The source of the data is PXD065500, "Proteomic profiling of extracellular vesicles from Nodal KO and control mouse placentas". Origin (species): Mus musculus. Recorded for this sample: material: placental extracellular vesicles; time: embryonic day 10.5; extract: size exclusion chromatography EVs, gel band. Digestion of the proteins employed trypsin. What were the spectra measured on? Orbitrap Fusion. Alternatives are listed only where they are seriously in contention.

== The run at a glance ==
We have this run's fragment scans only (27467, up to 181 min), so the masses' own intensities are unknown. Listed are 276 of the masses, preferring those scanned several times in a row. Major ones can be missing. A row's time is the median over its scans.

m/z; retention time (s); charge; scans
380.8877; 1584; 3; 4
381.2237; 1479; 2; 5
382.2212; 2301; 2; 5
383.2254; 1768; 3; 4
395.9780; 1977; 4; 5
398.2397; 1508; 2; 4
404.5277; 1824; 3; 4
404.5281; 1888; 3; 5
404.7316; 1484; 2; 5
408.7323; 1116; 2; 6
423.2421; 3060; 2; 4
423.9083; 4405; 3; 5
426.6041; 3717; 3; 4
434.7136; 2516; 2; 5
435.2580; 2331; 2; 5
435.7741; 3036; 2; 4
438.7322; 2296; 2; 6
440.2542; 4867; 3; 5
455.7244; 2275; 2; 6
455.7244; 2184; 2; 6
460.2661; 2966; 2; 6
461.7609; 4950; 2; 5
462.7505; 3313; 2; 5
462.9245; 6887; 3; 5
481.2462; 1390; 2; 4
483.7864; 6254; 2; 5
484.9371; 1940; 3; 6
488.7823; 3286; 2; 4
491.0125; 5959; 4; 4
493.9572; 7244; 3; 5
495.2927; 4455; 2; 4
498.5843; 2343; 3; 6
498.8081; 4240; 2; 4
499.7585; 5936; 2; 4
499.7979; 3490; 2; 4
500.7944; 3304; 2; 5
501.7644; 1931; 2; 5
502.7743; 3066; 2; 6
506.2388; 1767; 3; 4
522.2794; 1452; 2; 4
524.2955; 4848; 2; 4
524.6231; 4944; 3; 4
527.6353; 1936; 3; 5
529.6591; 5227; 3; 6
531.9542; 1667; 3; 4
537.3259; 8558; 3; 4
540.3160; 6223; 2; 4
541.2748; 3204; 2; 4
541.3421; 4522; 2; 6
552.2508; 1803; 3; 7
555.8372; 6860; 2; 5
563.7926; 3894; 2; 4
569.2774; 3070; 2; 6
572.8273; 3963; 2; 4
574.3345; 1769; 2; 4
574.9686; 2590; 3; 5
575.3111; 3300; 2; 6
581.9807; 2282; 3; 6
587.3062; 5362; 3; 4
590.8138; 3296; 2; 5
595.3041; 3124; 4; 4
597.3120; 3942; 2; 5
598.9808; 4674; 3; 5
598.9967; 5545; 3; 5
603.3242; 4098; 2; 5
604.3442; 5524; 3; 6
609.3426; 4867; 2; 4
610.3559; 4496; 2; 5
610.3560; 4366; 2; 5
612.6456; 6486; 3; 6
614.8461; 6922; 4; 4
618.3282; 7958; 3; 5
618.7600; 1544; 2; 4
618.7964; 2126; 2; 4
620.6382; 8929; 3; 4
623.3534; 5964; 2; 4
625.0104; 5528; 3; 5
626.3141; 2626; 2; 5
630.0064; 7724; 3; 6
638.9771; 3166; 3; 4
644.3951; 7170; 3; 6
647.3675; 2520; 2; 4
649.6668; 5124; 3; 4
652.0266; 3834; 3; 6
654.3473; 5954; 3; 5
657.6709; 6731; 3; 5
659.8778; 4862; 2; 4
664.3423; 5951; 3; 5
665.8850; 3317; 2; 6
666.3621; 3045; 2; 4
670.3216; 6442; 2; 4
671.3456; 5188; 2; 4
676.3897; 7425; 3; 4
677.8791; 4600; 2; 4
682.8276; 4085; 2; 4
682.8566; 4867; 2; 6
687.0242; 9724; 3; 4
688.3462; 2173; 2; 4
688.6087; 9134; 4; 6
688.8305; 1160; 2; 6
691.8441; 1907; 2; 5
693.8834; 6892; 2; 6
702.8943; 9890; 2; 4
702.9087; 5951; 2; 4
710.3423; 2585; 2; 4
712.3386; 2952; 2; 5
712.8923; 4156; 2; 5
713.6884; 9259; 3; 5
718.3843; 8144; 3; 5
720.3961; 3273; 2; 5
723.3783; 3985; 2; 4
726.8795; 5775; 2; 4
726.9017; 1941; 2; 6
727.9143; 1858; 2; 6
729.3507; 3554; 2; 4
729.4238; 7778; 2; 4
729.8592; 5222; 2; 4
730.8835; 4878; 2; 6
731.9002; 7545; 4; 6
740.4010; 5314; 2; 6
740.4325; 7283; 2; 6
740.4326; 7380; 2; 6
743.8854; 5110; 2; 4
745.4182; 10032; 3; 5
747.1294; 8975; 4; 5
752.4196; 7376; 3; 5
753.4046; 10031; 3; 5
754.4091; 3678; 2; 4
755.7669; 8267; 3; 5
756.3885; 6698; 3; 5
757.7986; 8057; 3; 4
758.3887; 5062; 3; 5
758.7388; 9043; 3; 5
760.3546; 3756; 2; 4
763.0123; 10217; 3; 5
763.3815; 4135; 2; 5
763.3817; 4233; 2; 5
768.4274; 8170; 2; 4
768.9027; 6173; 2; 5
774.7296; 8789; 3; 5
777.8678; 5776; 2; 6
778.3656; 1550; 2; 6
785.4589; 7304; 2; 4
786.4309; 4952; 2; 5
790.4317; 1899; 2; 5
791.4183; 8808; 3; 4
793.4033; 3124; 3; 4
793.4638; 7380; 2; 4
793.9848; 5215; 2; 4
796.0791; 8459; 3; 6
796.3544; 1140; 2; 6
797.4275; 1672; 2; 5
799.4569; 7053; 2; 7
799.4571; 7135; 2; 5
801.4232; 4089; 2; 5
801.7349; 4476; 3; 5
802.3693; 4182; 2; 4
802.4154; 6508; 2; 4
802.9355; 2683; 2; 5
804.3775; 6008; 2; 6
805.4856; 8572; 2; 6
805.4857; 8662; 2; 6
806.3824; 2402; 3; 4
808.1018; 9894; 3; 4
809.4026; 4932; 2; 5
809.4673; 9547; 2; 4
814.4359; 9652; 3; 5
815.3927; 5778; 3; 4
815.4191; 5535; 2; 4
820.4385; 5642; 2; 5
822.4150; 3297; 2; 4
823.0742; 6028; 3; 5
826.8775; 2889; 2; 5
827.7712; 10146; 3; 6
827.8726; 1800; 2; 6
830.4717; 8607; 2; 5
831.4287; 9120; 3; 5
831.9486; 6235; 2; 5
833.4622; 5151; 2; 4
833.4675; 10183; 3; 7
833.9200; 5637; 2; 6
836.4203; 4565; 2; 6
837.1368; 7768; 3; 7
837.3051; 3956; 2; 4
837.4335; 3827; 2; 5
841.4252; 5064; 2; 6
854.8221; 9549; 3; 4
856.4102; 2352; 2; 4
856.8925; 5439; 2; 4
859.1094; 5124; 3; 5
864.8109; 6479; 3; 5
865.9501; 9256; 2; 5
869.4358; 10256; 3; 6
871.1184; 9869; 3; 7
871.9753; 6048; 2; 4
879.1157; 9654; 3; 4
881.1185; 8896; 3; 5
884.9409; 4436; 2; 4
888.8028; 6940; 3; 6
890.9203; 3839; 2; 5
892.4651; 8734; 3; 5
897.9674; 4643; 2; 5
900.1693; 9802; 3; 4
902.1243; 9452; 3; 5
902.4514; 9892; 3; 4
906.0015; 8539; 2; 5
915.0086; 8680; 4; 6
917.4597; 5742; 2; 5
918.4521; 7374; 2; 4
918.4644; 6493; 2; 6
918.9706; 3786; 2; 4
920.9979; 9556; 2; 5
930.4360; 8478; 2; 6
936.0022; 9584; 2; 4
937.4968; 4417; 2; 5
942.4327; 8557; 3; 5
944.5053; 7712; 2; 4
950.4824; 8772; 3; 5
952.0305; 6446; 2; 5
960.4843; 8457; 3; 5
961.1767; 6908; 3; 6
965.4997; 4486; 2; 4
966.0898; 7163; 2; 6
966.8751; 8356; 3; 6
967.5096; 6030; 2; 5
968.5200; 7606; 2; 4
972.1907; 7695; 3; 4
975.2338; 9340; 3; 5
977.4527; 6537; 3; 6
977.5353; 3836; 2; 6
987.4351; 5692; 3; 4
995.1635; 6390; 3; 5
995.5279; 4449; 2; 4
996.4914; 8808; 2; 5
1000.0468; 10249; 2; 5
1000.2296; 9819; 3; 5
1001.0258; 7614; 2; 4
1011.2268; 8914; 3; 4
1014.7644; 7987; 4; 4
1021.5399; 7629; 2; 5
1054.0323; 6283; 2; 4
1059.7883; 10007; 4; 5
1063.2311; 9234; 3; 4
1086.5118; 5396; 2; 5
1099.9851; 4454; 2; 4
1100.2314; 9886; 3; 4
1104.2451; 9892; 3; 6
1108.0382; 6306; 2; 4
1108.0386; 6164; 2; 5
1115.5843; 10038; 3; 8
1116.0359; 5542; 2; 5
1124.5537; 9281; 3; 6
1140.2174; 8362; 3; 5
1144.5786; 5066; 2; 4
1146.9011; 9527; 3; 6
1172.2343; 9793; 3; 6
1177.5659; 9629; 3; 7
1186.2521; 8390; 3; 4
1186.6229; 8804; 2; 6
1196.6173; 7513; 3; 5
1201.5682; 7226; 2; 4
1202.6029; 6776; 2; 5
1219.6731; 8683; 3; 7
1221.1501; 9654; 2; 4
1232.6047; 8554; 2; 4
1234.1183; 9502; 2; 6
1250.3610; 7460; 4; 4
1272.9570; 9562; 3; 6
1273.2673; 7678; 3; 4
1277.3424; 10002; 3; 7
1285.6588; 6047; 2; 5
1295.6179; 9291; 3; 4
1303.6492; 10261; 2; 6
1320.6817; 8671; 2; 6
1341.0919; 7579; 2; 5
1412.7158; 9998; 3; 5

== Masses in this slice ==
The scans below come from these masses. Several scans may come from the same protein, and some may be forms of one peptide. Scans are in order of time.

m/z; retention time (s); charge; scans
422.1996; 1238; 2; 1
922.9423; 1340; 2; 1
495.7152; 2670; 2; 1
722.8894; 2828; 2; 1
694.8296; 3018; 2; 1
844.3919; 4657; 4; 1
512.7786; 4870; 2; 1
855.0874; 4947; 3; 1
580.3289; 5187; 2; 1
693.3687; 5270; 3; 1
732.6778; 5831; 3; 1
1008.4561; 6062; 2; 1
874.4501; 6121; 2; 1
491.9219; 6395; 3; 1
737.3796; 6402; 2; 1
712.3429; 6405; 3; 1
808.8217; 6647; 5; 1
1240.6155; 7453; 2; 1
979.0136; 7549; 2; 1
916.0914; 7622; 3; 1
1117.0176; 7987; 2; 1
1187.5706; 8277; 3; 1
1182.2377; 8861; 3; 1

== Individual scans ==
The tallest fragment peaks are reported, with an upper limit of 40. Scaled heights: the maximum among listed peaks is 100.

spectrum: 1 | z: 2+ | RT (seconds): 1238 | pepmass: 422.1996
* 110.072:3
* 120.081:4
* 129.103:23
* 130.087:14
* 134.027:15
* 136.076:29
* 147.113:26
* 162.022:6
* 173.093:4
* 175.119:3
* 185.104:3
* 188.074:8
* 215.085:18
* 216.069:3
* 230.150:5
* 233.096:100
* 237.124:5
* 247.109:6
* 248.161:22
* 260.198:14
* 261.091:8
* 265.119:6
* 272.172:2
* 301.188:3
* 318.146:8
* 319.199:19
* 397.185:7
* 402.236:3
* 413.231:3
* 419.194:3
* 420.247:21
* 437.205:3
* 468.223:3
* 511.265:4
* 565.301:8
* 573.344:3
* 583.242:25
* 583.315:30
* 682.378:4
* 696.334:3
Ions assigned: y1+ at 147.113, y2+ at 248.161, y3+ at 319.199, y4+ at 420.247, y5+ at 583.315, y6+ at 682.378, b2+ at 261.091, y1-H2O+ at 129.103, y1-NH3+ at 130.087, y2-H2O+ at 230.150, y3-H2O+ at 301.188, y4-H2O+ at 402.236, y5-H2O+ at 565.301, a1+ at 134.027, a2+ at 233.096, int TA at 173.093, int YT-CO at 237.124, int YT-H2O at 247.109, int YT at 265.119, int YTAT at 437.205, Imm-Y at 136.076
Sequence: C[+58.0055]VYTATK
ID confidence: 90%
From: Embigin (Emb, P21995)

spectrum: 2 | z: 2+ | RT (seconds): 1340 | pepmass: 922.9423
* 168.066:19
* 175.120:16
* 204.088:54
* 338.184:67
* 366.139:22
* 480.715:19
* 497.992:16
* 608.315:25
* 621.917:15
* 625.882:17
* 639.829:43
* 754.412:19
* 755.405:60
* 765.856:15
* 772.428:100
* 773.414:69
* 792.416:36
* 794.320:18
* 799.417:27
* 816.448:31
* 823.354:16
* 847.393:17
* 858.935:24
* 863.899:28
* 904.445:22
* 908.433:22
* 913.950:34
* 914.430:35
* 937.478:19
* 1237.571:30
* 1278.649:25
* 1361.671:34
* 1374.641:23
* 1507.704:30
Ions assigned: y1+ at 175.120, y2+ at 338.184, y11+ at 1237.571, y12+ at 1374.641, y14++ at 765.856, b6+ at 608.315, b9+ at 937.478, b15+ at 1507.704, y7-NH3+ at 794.320, precursor-H2O++ at 913.950, precursor-NH3++ at 914.430
Sequence: KADGVHTVEPTEAGDYR
ID confidence: 90%
From: Transmembrane emp24 domain-containing protein 1 (Tmed1, Q3V009)

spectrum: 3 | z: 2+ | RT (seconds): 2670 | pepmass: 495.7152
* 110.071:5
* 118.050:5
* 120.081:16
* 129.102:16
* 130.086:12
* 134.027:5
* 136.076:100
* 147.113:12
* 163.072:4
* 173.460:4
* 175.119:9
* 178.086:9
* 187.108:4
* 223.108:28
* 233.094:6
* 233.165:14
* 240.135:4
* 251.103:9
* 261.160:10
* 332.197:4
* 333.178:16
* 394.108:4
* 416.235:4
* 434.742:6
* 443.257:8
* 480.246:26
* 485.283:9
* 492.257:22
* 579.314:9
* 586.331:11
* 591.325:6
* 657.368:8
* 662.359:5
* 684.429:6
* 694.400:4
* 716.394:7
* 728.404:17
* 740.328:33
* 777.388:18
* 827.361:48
Ions assigned: y1+ at 147.113, y3+ at 333.178, y4+ at 480.246, y5+ at 579.314, y6+ at 740.328, y7+ at 827.361, b2+ at 251.103, y1-H2O+ at 129.102, y1-NH3+ at 130.086, b2-H2O+ at 233.094, b3-H2O+ at 394.108, a2+ at 223.108, Imm-F at 120.081, Imm-Y at 136.076
Sequence: YSC[+58.0055]VFGEK
ID confidence: 90%
From: Embigin (Emb, P21995)

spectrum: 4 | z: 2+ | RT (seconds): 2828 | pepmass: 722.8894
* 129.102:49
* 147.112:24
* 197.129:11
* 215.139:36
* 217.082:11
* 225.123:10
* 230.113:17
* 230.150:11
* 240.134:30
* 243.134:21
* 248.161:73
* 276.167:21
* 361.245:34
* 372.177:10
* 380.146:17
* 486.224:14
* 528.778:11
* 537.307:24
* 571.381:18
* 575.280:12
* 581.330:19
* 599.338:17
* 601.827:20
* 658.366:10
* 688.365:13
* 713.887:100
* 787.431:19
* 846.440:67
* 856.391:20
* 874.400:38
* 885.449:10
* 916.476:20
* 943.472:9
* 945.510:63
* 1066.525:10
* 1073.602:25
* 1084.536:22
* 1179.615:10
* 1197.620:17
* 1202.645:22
Ions assigned: y1+ at 147.112, y2+ at 248.161, y3+ at 361.245, y5+ at 571.381, y7+ at 846.440, y8+ at 945.510, y9+ at 1073.602, y9++ at 537.307, y10+ at 1202.645, y10++ at 601.827, y11++ at 658.366, b2+ at 243.134, b3+ at 372.177, b5+ at 599.338, b7+ at 874.400, b8++ at 486.224, b9+ at 1084.536, b10+ at 1197.620, y1-H2O+ at 129.102, y2-H2O+ at 230.150, b2-H2O+ at 225.123, b5-H2O+ at 581.330, b7-H2O+ at 856.391, b9-H2O+ at 1066.525, b10-H2O+ at 1179.615, a2+ at 215.139, precursor-H2O++ at 713.887
Sequence: ELEKVC[+58.0055]NPIITK
ID confidence: 90%
From: Heat shock cognate 71 kDa protein (Hspa8, P63017)

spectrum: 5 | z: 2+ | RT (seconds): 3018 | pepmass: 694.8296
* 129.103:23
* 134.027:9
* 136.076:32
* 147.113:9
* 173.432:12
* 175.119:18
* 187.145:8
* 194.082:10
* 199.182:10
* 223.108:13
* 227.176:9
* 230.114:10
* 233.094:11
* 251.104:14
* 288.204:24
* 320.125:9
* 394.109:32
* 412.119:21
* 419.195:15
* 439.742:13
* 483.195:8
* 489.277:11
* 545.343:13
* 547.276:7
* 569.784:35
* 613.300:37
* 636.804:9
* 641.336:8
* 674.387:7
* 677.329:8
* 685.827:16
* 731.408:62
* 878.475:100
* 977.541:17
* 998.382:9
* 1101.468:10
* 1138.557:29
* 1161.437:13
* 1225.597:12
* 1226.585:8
Against scan 3, the neutral mass is about 398.23 Da heavier. The peaks in common include scan 3's b2+. Moved by the same mass: that scan's y1+ to 545.343 (y4+ here), y3+ to 731.408 (y6+ here), y4+ to 878.475 (y7+ here), y5+ to 977.541 (y8+ here), y6+ to 1138.557 (y9+ here).
Ions assigned: y1+ at 175.119, y2+ at 288.204, y4+ at 545.343, y5+ at 674.387, y6+ at 731.408, y7+ at 878.475, y7++ at 439.742, y8+ at 977.541, y8++ at 489.277, y9+ at 1138.557, y9++ at 569.784, y10+ at 1225.597, y10++ at 613.300, b2+ at 251.104, b3+ at 412.119, b9+ at 1101.468, b2-H2O+ at 233.094, b3-H2O+ at 394.109, a2+ at 223.108, precursor-H2O++ at 685.827, Imm-Y at 136.076, y10+ isotope at 1226.585
Sequence: YSC[+58.0055]VFGEKELR
ID confidence: 90%
From: Embigin (Emb, P21995)

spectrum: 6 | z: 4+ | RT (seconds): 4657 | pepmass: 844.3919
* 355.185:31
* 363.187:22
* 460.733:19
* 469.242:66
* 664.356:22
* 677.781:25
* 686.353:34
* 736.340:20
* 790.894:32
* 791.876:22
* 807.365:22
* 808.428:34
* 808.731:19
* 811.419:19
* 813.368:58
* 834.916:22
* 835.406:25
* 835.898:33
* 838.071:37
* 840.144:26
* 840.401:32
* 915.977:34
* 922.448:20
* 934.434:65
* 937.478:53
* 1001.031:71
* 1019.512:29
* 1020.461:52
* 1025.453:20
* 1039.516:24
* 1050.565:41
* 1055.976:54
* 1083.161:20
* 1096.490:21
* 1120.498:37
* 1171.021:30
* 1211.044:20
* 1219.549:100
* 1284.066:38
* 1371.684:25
Ions assigned: y3+ at 363.187, y6+ at 664.356, y7+ at 811.419, y15++ at 934.434, y17++ at 1020.461, y18++ at 1055.976, y19++ at 1120.498, y20++ at 1171.021, y21++ at 1219.549, y21+++ at 813.368, y22++ at 1284.066, b7++ at 355.185, b8+ at 808.428, b9+ at 937.478, b9++ at 469.242, b16++ at 835.898, y21-NH3++ at 1211.044, b9-NH3++ at 460.733, precursor-NH3++++ at 840.144, precursor-NH3++++ isotope at 840.401
Sequence: KADGVHTVEPTEAGDYRLC[+58.0055]FDNSFSTISEK
ID confidence: 90%
From: Transmembrane emp24 domain-containing protein 1 (Tmed1, Q3V009)

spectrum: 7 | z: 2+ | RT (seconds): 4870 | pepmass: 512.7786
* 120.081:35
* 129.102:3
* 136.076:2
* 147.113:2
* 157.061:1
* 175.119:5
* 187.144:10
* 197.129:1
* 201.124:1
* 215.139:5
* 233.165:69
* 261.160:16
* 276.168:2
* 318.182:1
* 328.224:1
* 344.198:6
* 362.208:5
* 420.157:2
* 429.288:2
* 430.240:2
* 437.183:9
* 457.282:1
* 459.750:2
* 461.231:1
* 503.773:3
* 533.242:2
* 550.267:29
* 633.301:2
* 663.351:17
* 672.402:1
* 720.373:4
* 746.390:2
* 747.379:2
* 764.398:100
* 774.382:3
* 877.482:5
Ions assigned: y1+ at 175.119, y2+ at 276.168, y3+ at 437.183, y4+ at 550.267, y5+ at 663.351, y6+ at 764.398, y7+ at 877.482, b2+ at 261.160, b3+ at 362.208, y3-NH3+ at 420.157, y4-NH3+ at 533.242, y6-H2O+ at 746.390, y6-NH3+ at 747.379, y7-H2O++ at 430.240, b3-H2O+ at 344.198, b4-H2O+ at 457.282, a2+ at 233.165, precursor-H2O++ at 503.773, int IT-CO at 187.144, int IT-H2O at 197.129, int IT at 215.139, int ITI at 328.224, Imm-F at 120.081
Sequence: FITILC[+58.0055]TR
ID confidence: 90%
From: Annexin A8 (Anxa8, O35640)

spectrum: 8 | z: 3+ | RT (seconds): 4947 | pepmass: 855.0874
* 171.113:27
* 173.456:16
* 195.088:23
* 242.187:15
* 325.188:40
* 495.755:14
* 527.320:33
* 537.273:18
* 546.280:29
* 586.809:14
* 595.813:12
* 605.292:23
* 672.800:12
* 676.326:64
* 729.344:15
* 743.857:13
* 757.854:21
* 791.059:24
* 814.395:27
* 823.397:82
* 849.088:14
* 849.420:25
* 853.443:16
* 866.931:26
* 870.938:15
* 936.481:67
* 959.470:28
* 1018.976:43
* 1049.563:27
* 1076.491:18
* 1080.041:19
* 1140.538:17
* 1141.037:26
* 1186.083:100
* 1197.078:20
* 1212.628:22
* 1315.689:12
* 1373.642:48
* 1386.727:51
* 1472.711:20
Ions assigned: y5+ at 605.292, y6+ at 676.326, y7+ at 823.397, y8+ at 936.481, y9+ at 1049.563, y10+ at 1212.628, y11+ at 1373.642, y12+ at 1472.711, y17++ at 1018.976, y18++ at 1076.491, y19++ at 1140.538, y20++ at 1197.078, b2+ at 171.113, b5+ at 527.320, b8+ at 853.443, b9++ at 495.755, b10++ at 546.280, b11++ at 595.813, b13++ at 757.854, b14++ at 814.395, b15++ at 870.938, b10-H2O++ at 537.273, b11-H2O++ at 586.809, precursor-H2O+++ at 849.088, precursor-NH3+++ at 849.420, int LK at 242.187, y19++ isotope at 1141.037
Sequence: AVLKDPNDHTVC[+58.0055]YLLFANQSEK
ID confidence: 90%
From: NADH-cytochrome b5 reductase 3 (Cyb5r3, Q9DCN2)

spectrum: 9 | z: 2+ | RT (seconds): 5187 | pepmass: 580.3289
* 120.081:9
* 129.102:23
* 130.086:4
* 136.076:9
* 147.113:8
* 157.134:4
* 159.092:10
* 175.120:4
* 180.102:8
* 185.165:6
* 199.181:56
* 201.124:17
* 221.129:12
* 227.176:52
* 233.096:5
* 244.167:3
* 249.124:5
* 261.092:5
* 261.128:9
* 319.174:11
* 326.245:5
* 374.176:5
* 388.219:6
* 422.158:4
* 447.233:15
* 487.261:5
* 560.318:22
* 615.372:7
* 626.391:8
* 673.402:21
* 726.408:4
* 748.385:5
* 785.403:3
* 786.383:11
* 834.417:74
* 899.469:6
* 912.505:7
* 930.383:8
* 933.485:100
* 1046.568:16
Ions assigned: y1+ at 175.120, y3+ at 319.174, y4+ at 447.233, y5+ at 560.318, y6+ at 673.402, y7+ at 834.417, y8+ at 933.485, y9+ at 1046.568, b2+ at 227.176, b3+ at 326.245, b4+ at 487.261, a2+ at 199.181, int VC[+58.0055]-CO at 233.096, int VC[+58.0055] at 261.092, int LVC[+58.0055] at 374.176
Sequence: ILVC[+58.0055]LLQGSR
ID confidence: 90%
From: Annexin A8 (Anxa8, O35640)

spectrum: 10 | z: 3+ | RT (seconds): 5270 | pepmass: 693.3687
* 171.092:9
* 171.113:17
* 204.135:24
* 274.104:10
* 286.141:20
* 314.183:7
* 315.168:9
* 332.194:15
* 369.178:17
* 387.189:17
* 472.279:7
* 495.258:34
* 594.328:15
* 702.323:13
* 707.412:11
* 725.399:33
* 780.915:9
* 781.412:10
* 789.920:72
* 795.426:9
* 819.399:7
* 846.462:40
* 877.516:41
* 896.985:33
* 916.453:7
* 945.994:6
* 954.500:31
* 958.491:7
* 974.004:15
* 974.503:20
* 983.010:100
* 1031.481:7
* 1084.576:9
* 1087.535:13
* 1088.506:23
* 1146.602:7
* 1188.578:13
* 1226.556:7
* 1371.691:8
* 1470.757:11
Ions assigned: y2+ at 204.135, y3+ at 332.194, y4+ at 495.258, y5+ at 594.328, y6+ at 707.412, y8+ at 877.516, y13++ at 725.399, y14++ at 789.920, y15++ at 846.462, y16++ at 896.985, y17++ at 954.500, y18++ at 983.010, b2+ at 171.113, b3+ at 286.141, b4+ at 387.189, b13+ at 1371.691, y3-H2O+ at 314.183, y3-NH3+ at 315.168, y14-H2O++ at 780.915, y14-NH3++ at 781.412, y17-NH3++ at 945.994, y18-H2O++ at 974.004, y18-NH3++ at 974.503, b4-H2O+ at 369.178, int GDT at 274.104
Sequence: IGDTIEFRGPN[+0.9840]GLLVYQGK
ID confidence: 90%
From: NADH-cytochrome b5 reductase 3 (Cyb5r3, Q9DCN2)

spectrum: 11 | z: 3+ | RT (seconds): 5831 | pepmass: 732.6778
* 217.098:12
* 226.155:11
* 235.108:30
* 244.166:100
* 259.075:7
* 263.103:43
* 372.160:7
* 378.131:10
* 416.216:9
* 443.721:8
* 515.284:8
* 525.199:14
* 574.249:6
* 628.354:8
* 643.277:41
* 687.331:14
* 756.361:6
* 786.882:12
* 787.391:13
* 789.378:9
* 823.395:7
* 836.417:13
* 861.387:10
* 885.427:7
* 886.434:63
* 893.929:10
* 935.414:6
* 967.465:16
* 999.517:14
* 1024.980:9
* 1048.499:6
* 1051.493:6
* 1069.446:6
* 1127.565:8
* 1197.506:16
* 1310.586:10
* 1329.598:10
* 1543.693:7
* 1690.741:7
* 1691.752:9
Ions assigned: y2+ at 244.166, y4+ at 416.216, y5+ at 515.284, y7+ at 789.378, y8+ at 886.434, y8++ at 443.721, y9+ at 999.517, y10+ at 1127.565, y14++ at 786.882, y15++ at 836.417, y16++ at 893.929, y17++ at 967.465, y18++ at 1024.980, b2+ at 263.103, b4+ at 525.199, b9+ at 1069.446, b10+ at 1197.506, b11+ at 1310.586, y2-H2O+ at 226.155, y16-NH3++ at 885.427, a2+ at 235.108, int PC[+58.0055] at 259.075, int LPC[+58.0055] at 372.160, int DFD at 378.131, int PC[+58.0055]LVGD at 643.277, y14++ isotope at 787.391
Sequence: FDFDVSDDKQLPC[+58.0055]LVGDPK
ID confidence: 90%
From: Steroid 17-alpha-hydroxylase/17,20 lyase (Cyp17a1, P27786)

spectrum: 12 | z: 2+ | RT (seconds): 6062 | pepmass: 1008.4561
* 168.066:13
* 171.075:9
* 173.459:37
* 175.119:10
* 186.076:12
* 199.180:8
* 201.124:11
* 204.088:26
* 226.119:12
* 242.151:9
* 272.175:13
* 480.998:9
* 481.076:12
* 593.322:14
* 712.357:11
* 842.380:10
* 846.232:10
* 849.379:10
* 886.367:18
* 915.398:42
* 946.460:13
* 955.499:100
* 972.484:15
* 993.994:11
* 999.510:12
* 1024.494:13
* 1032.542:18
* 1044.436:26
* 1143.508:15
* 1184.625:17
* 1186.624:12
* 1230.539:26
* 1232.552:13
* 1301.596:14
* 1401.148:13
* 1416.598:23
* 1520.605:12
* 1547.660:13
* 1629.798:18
Ions assigned: y7+ at 915.398, y8+ at 1044.436, y9+ at 1143.508, y10+ at 1230.539, y11+ at 1301.596, y12+ at 1416.598, y13+ at 1547.660, b9+ at 972.484, y15-H2O++ at 886.367, a2+ at 199.180
Sequence: LIQNMDASVEPC[+58.0055]TDFFK
ID confidence: 90%
From: Neprilysin (Mme, Q61391)

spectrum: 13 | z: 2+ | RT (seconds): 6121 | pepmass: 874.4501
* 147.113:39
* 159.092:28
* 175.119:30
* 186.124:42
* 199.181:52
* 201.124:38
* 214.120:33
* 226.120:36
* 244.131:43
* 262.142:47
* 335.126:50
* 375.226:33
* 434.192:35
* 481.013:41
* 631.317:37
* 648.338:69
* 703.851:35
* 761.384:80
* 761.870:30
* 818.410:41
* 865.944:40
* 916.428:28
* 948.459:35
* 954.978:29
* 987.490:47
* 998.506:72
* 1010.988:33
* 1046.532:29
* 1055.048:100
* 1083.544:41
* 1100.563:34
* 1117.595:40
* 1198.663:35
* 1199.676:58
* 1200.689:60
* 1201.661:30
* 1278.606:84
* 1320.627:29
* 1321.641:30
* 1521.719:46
Ions assigned: y1+ at 147.113, y2+ at 262.142, y3+ at 375.226, y5+ at 648.338, y9+ at 1117.595, y10+ at 1278.606, y11++ at 703.851, y12+ at 1521.719, y12++ at 761.384, b5+ at 631.317, b8+ at 987.490, b9+ at 1100.563, y2-H2O+ at 244.131, b9-NH3+ at 1083.544, a2+ at 199.181, precursor-NH3++ at 865.944, int IS at 201.124, Imm-W at 159.092
Sequence: ILDKC[+58.0055]NEIISWLDK
ID confidence: 90%
From: Heat shock cognate 71 kDa protein (Hspa8, P63017)

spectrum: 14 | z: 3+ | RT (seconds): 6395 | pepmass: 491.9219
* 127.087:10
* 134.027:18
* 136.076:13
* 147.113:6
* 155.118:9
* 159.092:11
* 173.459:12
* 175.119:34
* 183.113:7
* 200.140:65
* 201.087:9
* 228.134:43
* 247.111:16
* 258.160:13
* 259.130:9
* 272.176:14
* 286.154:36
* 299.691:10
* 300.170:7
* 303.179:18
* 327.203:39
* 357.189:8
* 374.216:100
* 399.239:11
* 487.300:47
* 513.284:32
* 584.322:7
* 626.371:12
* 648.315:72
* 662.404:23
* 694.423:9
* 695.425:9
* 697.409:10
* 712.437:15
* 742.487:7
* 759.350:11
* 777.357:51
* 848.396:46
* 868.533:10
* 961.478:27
Ions assigned: y1+ at 175.119, y2+ at 303.179, y3+ at 374.216, y4+ at 487.300, y5+ at 648.315, y6+ at 777.357, y7+ at 848.396, y8+ at 961.478, b2+ at 228.134, b3+ at 327.203, b4+ at 513.284, b5+ at 626.371, b6+ at 697.409, y2-NH3+ at 286.154, y3-NH3+ at 357.189, y6-H2O+ at 759.350, a2+ at 200.140, int AE at 201.087, int WI-CO at 272.176, int WI at 300.170, int IVW at 399.239, Imm-W at 159.092
Sequence: NIVWIAEC[+58.0055]IAQR
ID confidence: 90%
From: V-type proton ATPase subunit d 1 (Atp6v0d1, P51863)

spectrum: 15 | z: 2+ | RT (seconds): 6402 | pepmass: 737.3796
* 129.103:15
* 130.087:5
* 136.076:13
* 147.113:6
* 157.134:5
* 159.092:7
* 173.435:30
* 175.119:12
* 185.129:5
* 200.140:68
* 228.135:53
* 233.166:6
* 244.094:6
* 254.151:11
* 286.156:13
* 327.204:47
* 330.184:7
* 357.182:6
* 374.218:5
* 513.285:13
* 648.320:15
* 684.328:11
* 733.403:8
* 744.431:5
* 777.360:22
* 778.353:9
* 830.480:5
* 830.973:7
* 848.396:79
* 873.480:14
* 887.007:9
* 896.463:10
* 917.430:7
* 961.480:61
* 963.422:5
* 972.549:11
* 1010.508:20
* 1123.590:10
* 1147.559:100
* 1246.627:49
Same neutral mass as scan 14, in a different charge state and at about the same time. Recurring here: that scan's b3+, b4+, y1+, y3+, y5+, y6+, y7+ and y8+.
Ions assigned: y1+ at 175.119, y3+ at 374.218, y5+ at 648.320, y6+ at 777.360, y7+ at 848.396, y8+ at 961.480, y9+ at 1147.559, y10+ at 1246.627, b2+ at 228.135, b3+ at 327.204, b4+ at 513.285, y2-NH3+ at 286.156, a2+ at 200.140, int IA-CO at 157.134, int IA at 185.129, Imm-W at 159.092, y6+ isotope at 778.353
Sequence: NIVWIAEC[+58.0055]IAQR
ID confidence: 90%
From: V-type proton ATPase subunit d 1 (Atp6v0d1, P51863)

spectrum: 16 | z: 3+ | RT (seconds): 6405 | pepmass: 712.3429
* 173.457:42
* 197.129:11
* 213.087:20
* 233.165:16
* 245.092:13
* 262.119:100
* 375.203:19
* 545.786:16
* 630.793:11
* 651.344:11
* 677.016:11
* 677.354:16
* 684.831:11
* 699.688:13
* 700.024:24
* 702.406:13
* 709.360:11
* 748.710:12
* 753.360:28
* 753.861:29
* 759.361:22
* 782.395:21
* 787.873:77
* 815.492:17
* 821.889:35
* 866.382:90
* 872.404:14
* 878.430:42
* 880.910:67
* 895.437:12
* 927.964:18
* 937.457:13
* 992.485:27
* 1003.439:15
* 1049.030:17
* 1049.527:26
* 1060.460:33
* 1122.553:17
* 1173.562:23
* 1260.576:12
Ions assigned: y8+ at 866.382, y9+ at 1003.439, y10+ at 1060.460, y12+ at 1260.576, y12++ at 630.793, y15++ at 759.361, y16++ at 787.873, y17++ at 880.910, y18++ at 937.457, b2+ at 262.119, b3+ at 375.203, y17-NH3++ at 872.404, b2-NH3+ at 245.092
Sequence: FNIWGGSLSLGHPFGATGC[+58.0055]R
ID confidence: 90%
From: Trifunctional enzyme subunit beta, mitochondrial (Hadhb, Q99JY0)

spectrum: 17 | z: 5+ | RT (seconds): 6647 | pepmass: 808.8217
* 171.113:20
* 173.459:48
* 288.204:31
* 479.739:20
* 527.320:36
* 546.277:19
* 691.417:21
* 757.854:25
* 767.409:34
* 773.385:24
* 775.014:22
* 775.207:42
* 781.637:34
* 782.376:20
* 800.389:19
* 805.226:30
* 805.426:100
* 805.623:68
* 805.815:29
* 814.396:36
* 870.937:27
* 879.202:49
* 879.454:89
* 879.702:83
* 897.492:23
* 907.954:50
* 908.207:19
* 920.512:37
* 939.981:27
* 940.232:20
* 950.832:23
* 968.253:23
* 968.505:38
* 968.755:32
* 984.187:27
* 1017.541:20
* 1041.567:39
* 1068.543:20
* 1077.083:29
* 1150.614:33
Compared with scan 8, this peptide measures about 1476.83 Da heavier. The peaks in common include scan 8's b2+, b5+, b13++, b14++ and b15++.
Ions assigned: y2+ at 288.204, y8+ at 1041.567, y15++ at 920.512, y18++ at 1077.083, y19++ at 1150.614, y19+++ at 767.409, y23+++ at 950.832, y25+++ at 1017.541, b2+ at 171.113, b5+ at 527.320, b13++ at 757.854, b14++ at 814.396, b15++ at 870.937, precursor-H2O^5 at 805.226, precursor-NH3^5 at 805.426, precursor-NH3^5 isotope at 805.623, precursor-NH3^5 2nd isotope at 805.815
Sequence: AVLKDPNDHTVC[+58.0055]YLLFANQSEKDILLRPELEELR
ID confidence: 90%
From: NADH-cytochrome b5 reductase 3 (Cyb5r3, Q9DCN2)

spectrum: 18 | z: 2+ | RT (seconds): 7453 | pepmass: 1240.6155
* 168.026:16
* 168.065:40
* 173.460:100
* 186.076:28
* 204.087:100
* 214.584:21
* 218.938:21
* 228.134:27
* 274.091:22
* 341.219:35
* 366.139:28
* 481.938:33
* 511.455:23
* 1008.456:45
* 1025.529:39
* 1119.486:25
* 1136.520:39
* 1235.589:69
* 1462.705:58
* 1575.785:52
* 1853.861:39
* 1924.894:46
Ions assigned: y8+ at 1008.456, y9+ at 1136.520, y10+ at 1235.589, y12+ at 1462.705, y13+ at 1575.785, y15+ at 1853.861, y16+ at 1924.894, b3+ at 228.134, b4+ at 341.219, y9-NH3+ at 1119.486
Sequence: AGVLSQADYLNLVQC[+58.0055]ETLEDLK
ID confidence: 90%
From: V-type proton ATPase subunit d 1 (Atp6v0d1, P51863)

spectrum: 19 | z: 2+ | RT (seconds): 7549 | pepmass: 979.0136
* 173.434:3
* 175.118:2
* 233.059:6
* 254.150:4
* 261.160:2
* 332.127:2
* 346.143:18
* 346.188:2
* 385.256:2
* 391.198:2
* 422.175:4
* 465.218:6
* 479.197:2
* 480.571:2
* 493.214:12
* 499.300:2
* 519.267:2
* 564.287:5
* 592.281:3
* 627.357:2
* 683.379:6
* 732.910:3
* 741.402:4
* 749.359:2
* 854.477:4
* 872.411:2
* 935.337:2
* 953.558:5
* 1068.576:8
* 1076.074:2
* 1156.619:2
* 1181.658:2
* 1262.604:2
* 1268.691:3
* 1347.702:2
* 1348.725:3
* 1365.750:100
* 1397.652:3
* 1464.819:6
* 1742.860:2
Ions assigned: y1+ at 175.118, y3+ at 385.256, y4+ at 499.300, y5+ at 627.357, y6+ at 741.402, y7+ at 854.477, y8+ at 953.558, y9+ at 1068.576, y10+ at 1181.658, y11+ at 1268.691, y12+ at 1365.750, y12++ at 683.379, y13+ at 1464.819, y13++ at 732.910, b2+ at 233.059, b3+ at 346.143, b4+ at 493.214, b5+ at 592.281, y12-NH3+ at 1348.725, a4+ at 465.218, a5+ at 564.287, int LF at 261.160, int C[+58.0055]LF at 422.175
Sequence: AC[+58.0055]LFVPSIDVLNQNPLR
ID confidence: 90%
From: Exostosin-2 (Ext2, P70428)

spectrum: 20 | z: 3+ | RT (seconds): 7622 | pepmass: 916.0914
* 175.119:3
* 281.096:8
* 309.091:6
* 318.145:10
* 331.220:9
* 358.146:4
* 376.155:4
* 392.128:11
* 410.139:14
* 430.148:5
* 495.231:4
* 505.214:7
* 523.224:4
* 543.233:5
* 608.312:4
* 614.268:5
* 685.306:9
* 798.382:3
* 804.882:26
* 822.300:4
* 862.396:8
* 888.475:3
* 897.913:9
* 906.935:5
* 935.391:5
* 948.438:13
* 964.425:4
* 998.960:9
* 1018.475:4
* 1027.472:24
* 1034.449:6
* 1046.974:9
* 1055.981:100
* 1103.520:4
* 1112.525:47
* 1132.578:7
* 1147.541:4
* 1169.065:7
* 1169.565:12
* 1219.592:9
Ions assigned: y1+ at 175.119, y2+ at 331.220, y13++ at 804.882, y14++ at 862.396, y15++ at 897.913, y16++ at 948.438, y17++ at 998.960, y18++ at 1027.472, y19++ at 1055.981, y20++ at 1112.525, y21++ at 1169.065, y22++ at 1219.592, b2+ at 309.091, b3+ at 410.139, b4+ at 523.224, y19-H2O++ at 1046.974, y20-H2O++ at 1103.520, b3-H2O+ at 392.128, b4-H2O+ at 505.214, a2+ at 281.096, a4+ at 495.231, int C[+58.0055]TL-H2O at 358.146, int C[+58.0055]TL at 376.155, y21++ isotope at 1169.565
Sequence: FC[+58.0055]TLLGGTTADAMC[+58.0055]PILEFEADRR
ID confidence: 90%
From: V-type proton ATPase subunit d 1 (Atp6v0d1, P51863)

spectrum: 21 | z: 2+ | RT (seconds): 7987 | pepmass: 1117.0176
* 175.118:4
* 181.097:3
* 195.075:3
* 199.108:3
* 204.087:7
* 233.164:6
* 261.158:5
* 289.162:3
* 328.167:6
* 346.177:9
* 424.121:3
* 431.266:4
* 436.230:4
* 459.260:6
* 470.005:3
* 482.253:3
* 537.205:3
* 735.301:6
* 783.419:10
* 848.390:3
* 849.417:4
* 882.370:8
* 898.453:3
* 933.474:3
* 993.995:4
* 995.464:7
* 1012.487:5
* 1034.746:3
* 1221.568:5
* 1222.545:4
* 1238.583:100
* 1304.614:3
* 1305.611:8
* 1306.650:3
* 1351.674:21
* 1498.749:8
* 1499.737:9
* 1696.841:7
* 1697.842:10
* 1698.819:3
Ions assigned: y1+ at 175.118, y2+ at 289.162, y3+ at 436.230, y6+ at 783.419, y7+ at 898.453, y8+ at 1012.487, y10+ at 1238.583, y11+ at 1351.674, y12+ at 1498.749, y14+ at 1696.841, b2+ at 261.158, b4+ at 537.205, b6+ at 735.301, b7+ at 882.370, b8+ at 995.464, b10+ at 1221.568, a2+ at 233.164, int PT-H2O at 181.097, int PT at 199.108, int PTF-H2O at 328.167, int PTF at 346.177, int FC[+58.0055]D at 424.121, int PTFL at 459.260, y12+ isotope at 1499.737, y14+ isotope at 1697.842, y14+ 2nd isotope at 1698.819
Sequence: LFC[+58.0055]DPTFLPENDSLFFNR
ID confidence: 90%
From: Calpain-6 (Capn6, O35646)

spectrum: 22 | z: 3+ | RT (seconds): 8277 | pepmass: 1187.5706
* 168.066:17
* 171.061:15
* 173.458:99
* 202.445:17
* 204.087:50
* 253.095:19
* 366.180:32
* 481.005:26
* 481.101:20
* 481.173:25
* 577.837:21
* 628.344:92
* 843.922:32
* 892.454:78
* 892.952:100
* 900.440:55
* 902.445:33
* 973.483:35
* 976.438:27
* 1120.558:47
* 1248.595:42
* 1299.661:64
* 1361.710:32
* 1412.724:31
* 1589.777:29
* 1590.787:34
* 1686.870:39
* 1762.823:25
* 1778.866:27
Ions assigned: y5+ at 628.344, y7+ at 902.445, y8+ at 973.483, y9+ at 1120.558, y10+ at 1248.595, y11+ at 1361.710, y13+ at 1589.777, y14+ at 1686.870, y14++ at 843.922, y15++ at 892.454, b2+ at 253.095, b3+ at 366.180, b9+ at 976.438, b12+ at 1299.661, b13+ at 1412.724, y15++ isotope at 892.952, y13+ isotope at 1590.787
Sequence: DHLPTPGEEPLILM[+15.9949]C[+58.0055]GPPPMIQFAC[+58.0055]LPNLER
ID confidence: 90%
From: NADH-cytochrome b5 reductase 3 (Cyb5r3, Q9DCN2)

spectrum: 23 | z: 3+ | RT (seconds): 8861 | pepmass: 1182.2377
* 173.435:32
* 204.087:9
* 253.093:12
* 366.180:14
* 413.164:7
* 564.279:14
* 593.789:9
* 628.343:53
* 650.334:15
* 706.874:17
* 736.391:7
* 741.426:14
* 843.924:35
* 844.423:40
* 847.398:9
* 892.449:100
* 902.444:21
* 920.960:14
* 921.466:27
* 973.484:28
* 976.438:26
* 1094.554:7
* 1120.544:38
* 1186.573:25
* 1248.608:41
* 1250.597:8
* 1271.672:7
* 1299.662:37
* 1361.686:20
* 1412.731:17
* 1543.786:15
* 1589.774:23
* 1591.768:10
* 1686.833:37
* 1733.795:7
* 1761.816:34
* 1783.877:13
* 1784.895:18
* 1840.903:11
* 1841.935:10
Compared with scan 22, this peptide measures about 16.00 Da lighter. Shared peaks include scan 22's y7+, y8+, y9+, y10+, y11+, y13+, y14++ and y15++.
Ions assigned: y5+ at 628.343, y6+ at 741.426, y7+ at 902.444, y8+ at 973.484, y9+ at 1120.544, y10+ at 1248.608, y11+ at 1361.686, y13+ at 1589.774, y14+ at 1686.833, y14++ at 843.924, y15+ at 1783.877, y15++ at 892.449, y16+ at 1840.903, y16++ at 920.960, b2+ at 253.093, b3+ at 366.180, b5+ at 564.279, b8+ at 847.398, b9+ at 976.438, b11+ at 1186.573, b11++ at 593.789, b12+ at 1299.662, b12++ at 650.334, b13+ at 1412.731, b13++ at 706.874, b14+ at 1543.786, b16+ at 1761.816, a12+ at 1271.672, int PGEE at 413.164, y14++ isotope at 844.423, y16++ isotope at 921.466, y15+ isotope at 1784.895, y16+ isotope at 1841.935
Sequence: DHLPTPGEEPLILMC[+58.0055]GPPPMIQFAC[+58.0055]LPNLER
ID confidence: 90%
From: NADH-cytochrome b5 reductase 3 (Cyb5r3, Q9DCN2)

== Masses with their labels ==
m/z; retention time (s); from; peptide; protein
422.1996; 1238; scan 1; C[+58.0055]VYTATK; Emb
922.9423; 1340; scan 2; KADGVHTVEPTEAGDYR; Tmed1
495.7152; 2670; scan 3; YSC[+58.0055]VFGEK; Emb
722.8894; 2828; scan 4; ELEKVC[+58.0055]NPIITK; Hspa8
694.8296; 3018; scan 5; YSC[+58.0055]VFGEKELR; Emb
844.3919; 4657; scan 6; KADGVHTVEPTEAGDYRLC[+58.0055]FDNSFSTISEK; Tmed1
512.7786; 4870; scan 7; FITILC[+58.0055]TR; Anxa8
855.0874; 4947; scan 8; AVLKDPNDHTVC[+58.0055]YLLFANQSEK; Cyb5r3
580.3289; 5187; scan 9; ILVC[+58.0055]LLQGSR; Anxa8
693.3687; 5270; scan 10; IGDTIEFRGPN[+0.9840]GLLVYQGK; Cyb5r3
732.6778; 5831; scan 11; FDFDVSDDKQLPC[+58.0055]LVGDPK; Cyp17a1
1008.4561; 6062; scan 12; LIQNMDASVEPC[+58.0055]TDFFK; Mme
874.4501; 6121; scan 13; ILDKC[+58.0055]NEIISWLDK; Hspa8
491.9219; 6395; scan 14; NIVWIAEC[+58.0055]IAQR; Atp6v0d1
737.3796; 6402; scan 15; NIVWIAEC[+58.0055]IAQR; Atp6v0d1
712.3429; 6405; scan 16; FNIWGGSLSLGHPFGATGC[+58.0055]R; Hadhb
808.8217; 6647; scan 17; AVLKDPNDHTVC[+58.0055]YLLFANQSEKDILLRPELEELR; Cyb5r3
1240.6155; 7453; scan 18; AGVLSQADYLNLVQC[+58.0055]ETLEDLK; Atp6v0d1
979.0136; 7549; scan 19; AC[+58.0055]LFVPSIDVLNQNPLR; Ext2
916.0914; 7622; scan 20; FC[+58.0055]TLLGGTTADAMC[+58.0055]PILEFEADRR; Atp6v0d1
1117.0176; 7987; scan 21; LFC[+58.0055]DPTFLPENDSLFFNR; Capn6
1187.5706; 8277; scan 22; DHLPTPGEEPLILM[+15.9949]C[+58.0055]GPPPMIQFAC[+58.0055]LPNLER; Cyb5r3
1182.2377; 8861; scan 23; DHLPTPGEEPLILMC[+58.0055]GPPPMIQFAC[+58.0055]LPNLER; Cyb5r3

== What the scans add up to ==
- Scans 1, 3 and 5: 3 peptides of Embigin (Emb, P21995). These scans cover residues 89-95 and 143-153 of its 330 residues.
- Scans 2 and 6: 2 peptides of Transmembrane emp24 domain-containing protein 1 (Tmed1, Q3V009). These scans cover residues 88-117 of its 227 residues.
- Scans 4 and 13: 2 peptides of Heat shock cognate 71 kDa protein (Hspa8, P63017). These scans cover residues 570-583 and 598-609 of its 646 residues.
- Scans 7 and 9: 2 peptides of Annexin A8 (Anxa8, O35640). These scans cover residues 158-167 and 201-208 of its 327 residues.
- Scans 8, 10, 17, 22 and 23: 4 peptides of NADH-cytochrome b5 reductase 3 (Cyb5r3, Q9DCN2). These scans cover residues 136-154, 193-226 and 260-290 of its 301 residues.
- Scans 14, 15, 18 and 20: 3 peptides of V-type proton ATPase subunit d 1 (Atp6v0d1, P51863). These scans cover residues 25-46, 196-219 and 328-339 of its 351 residues.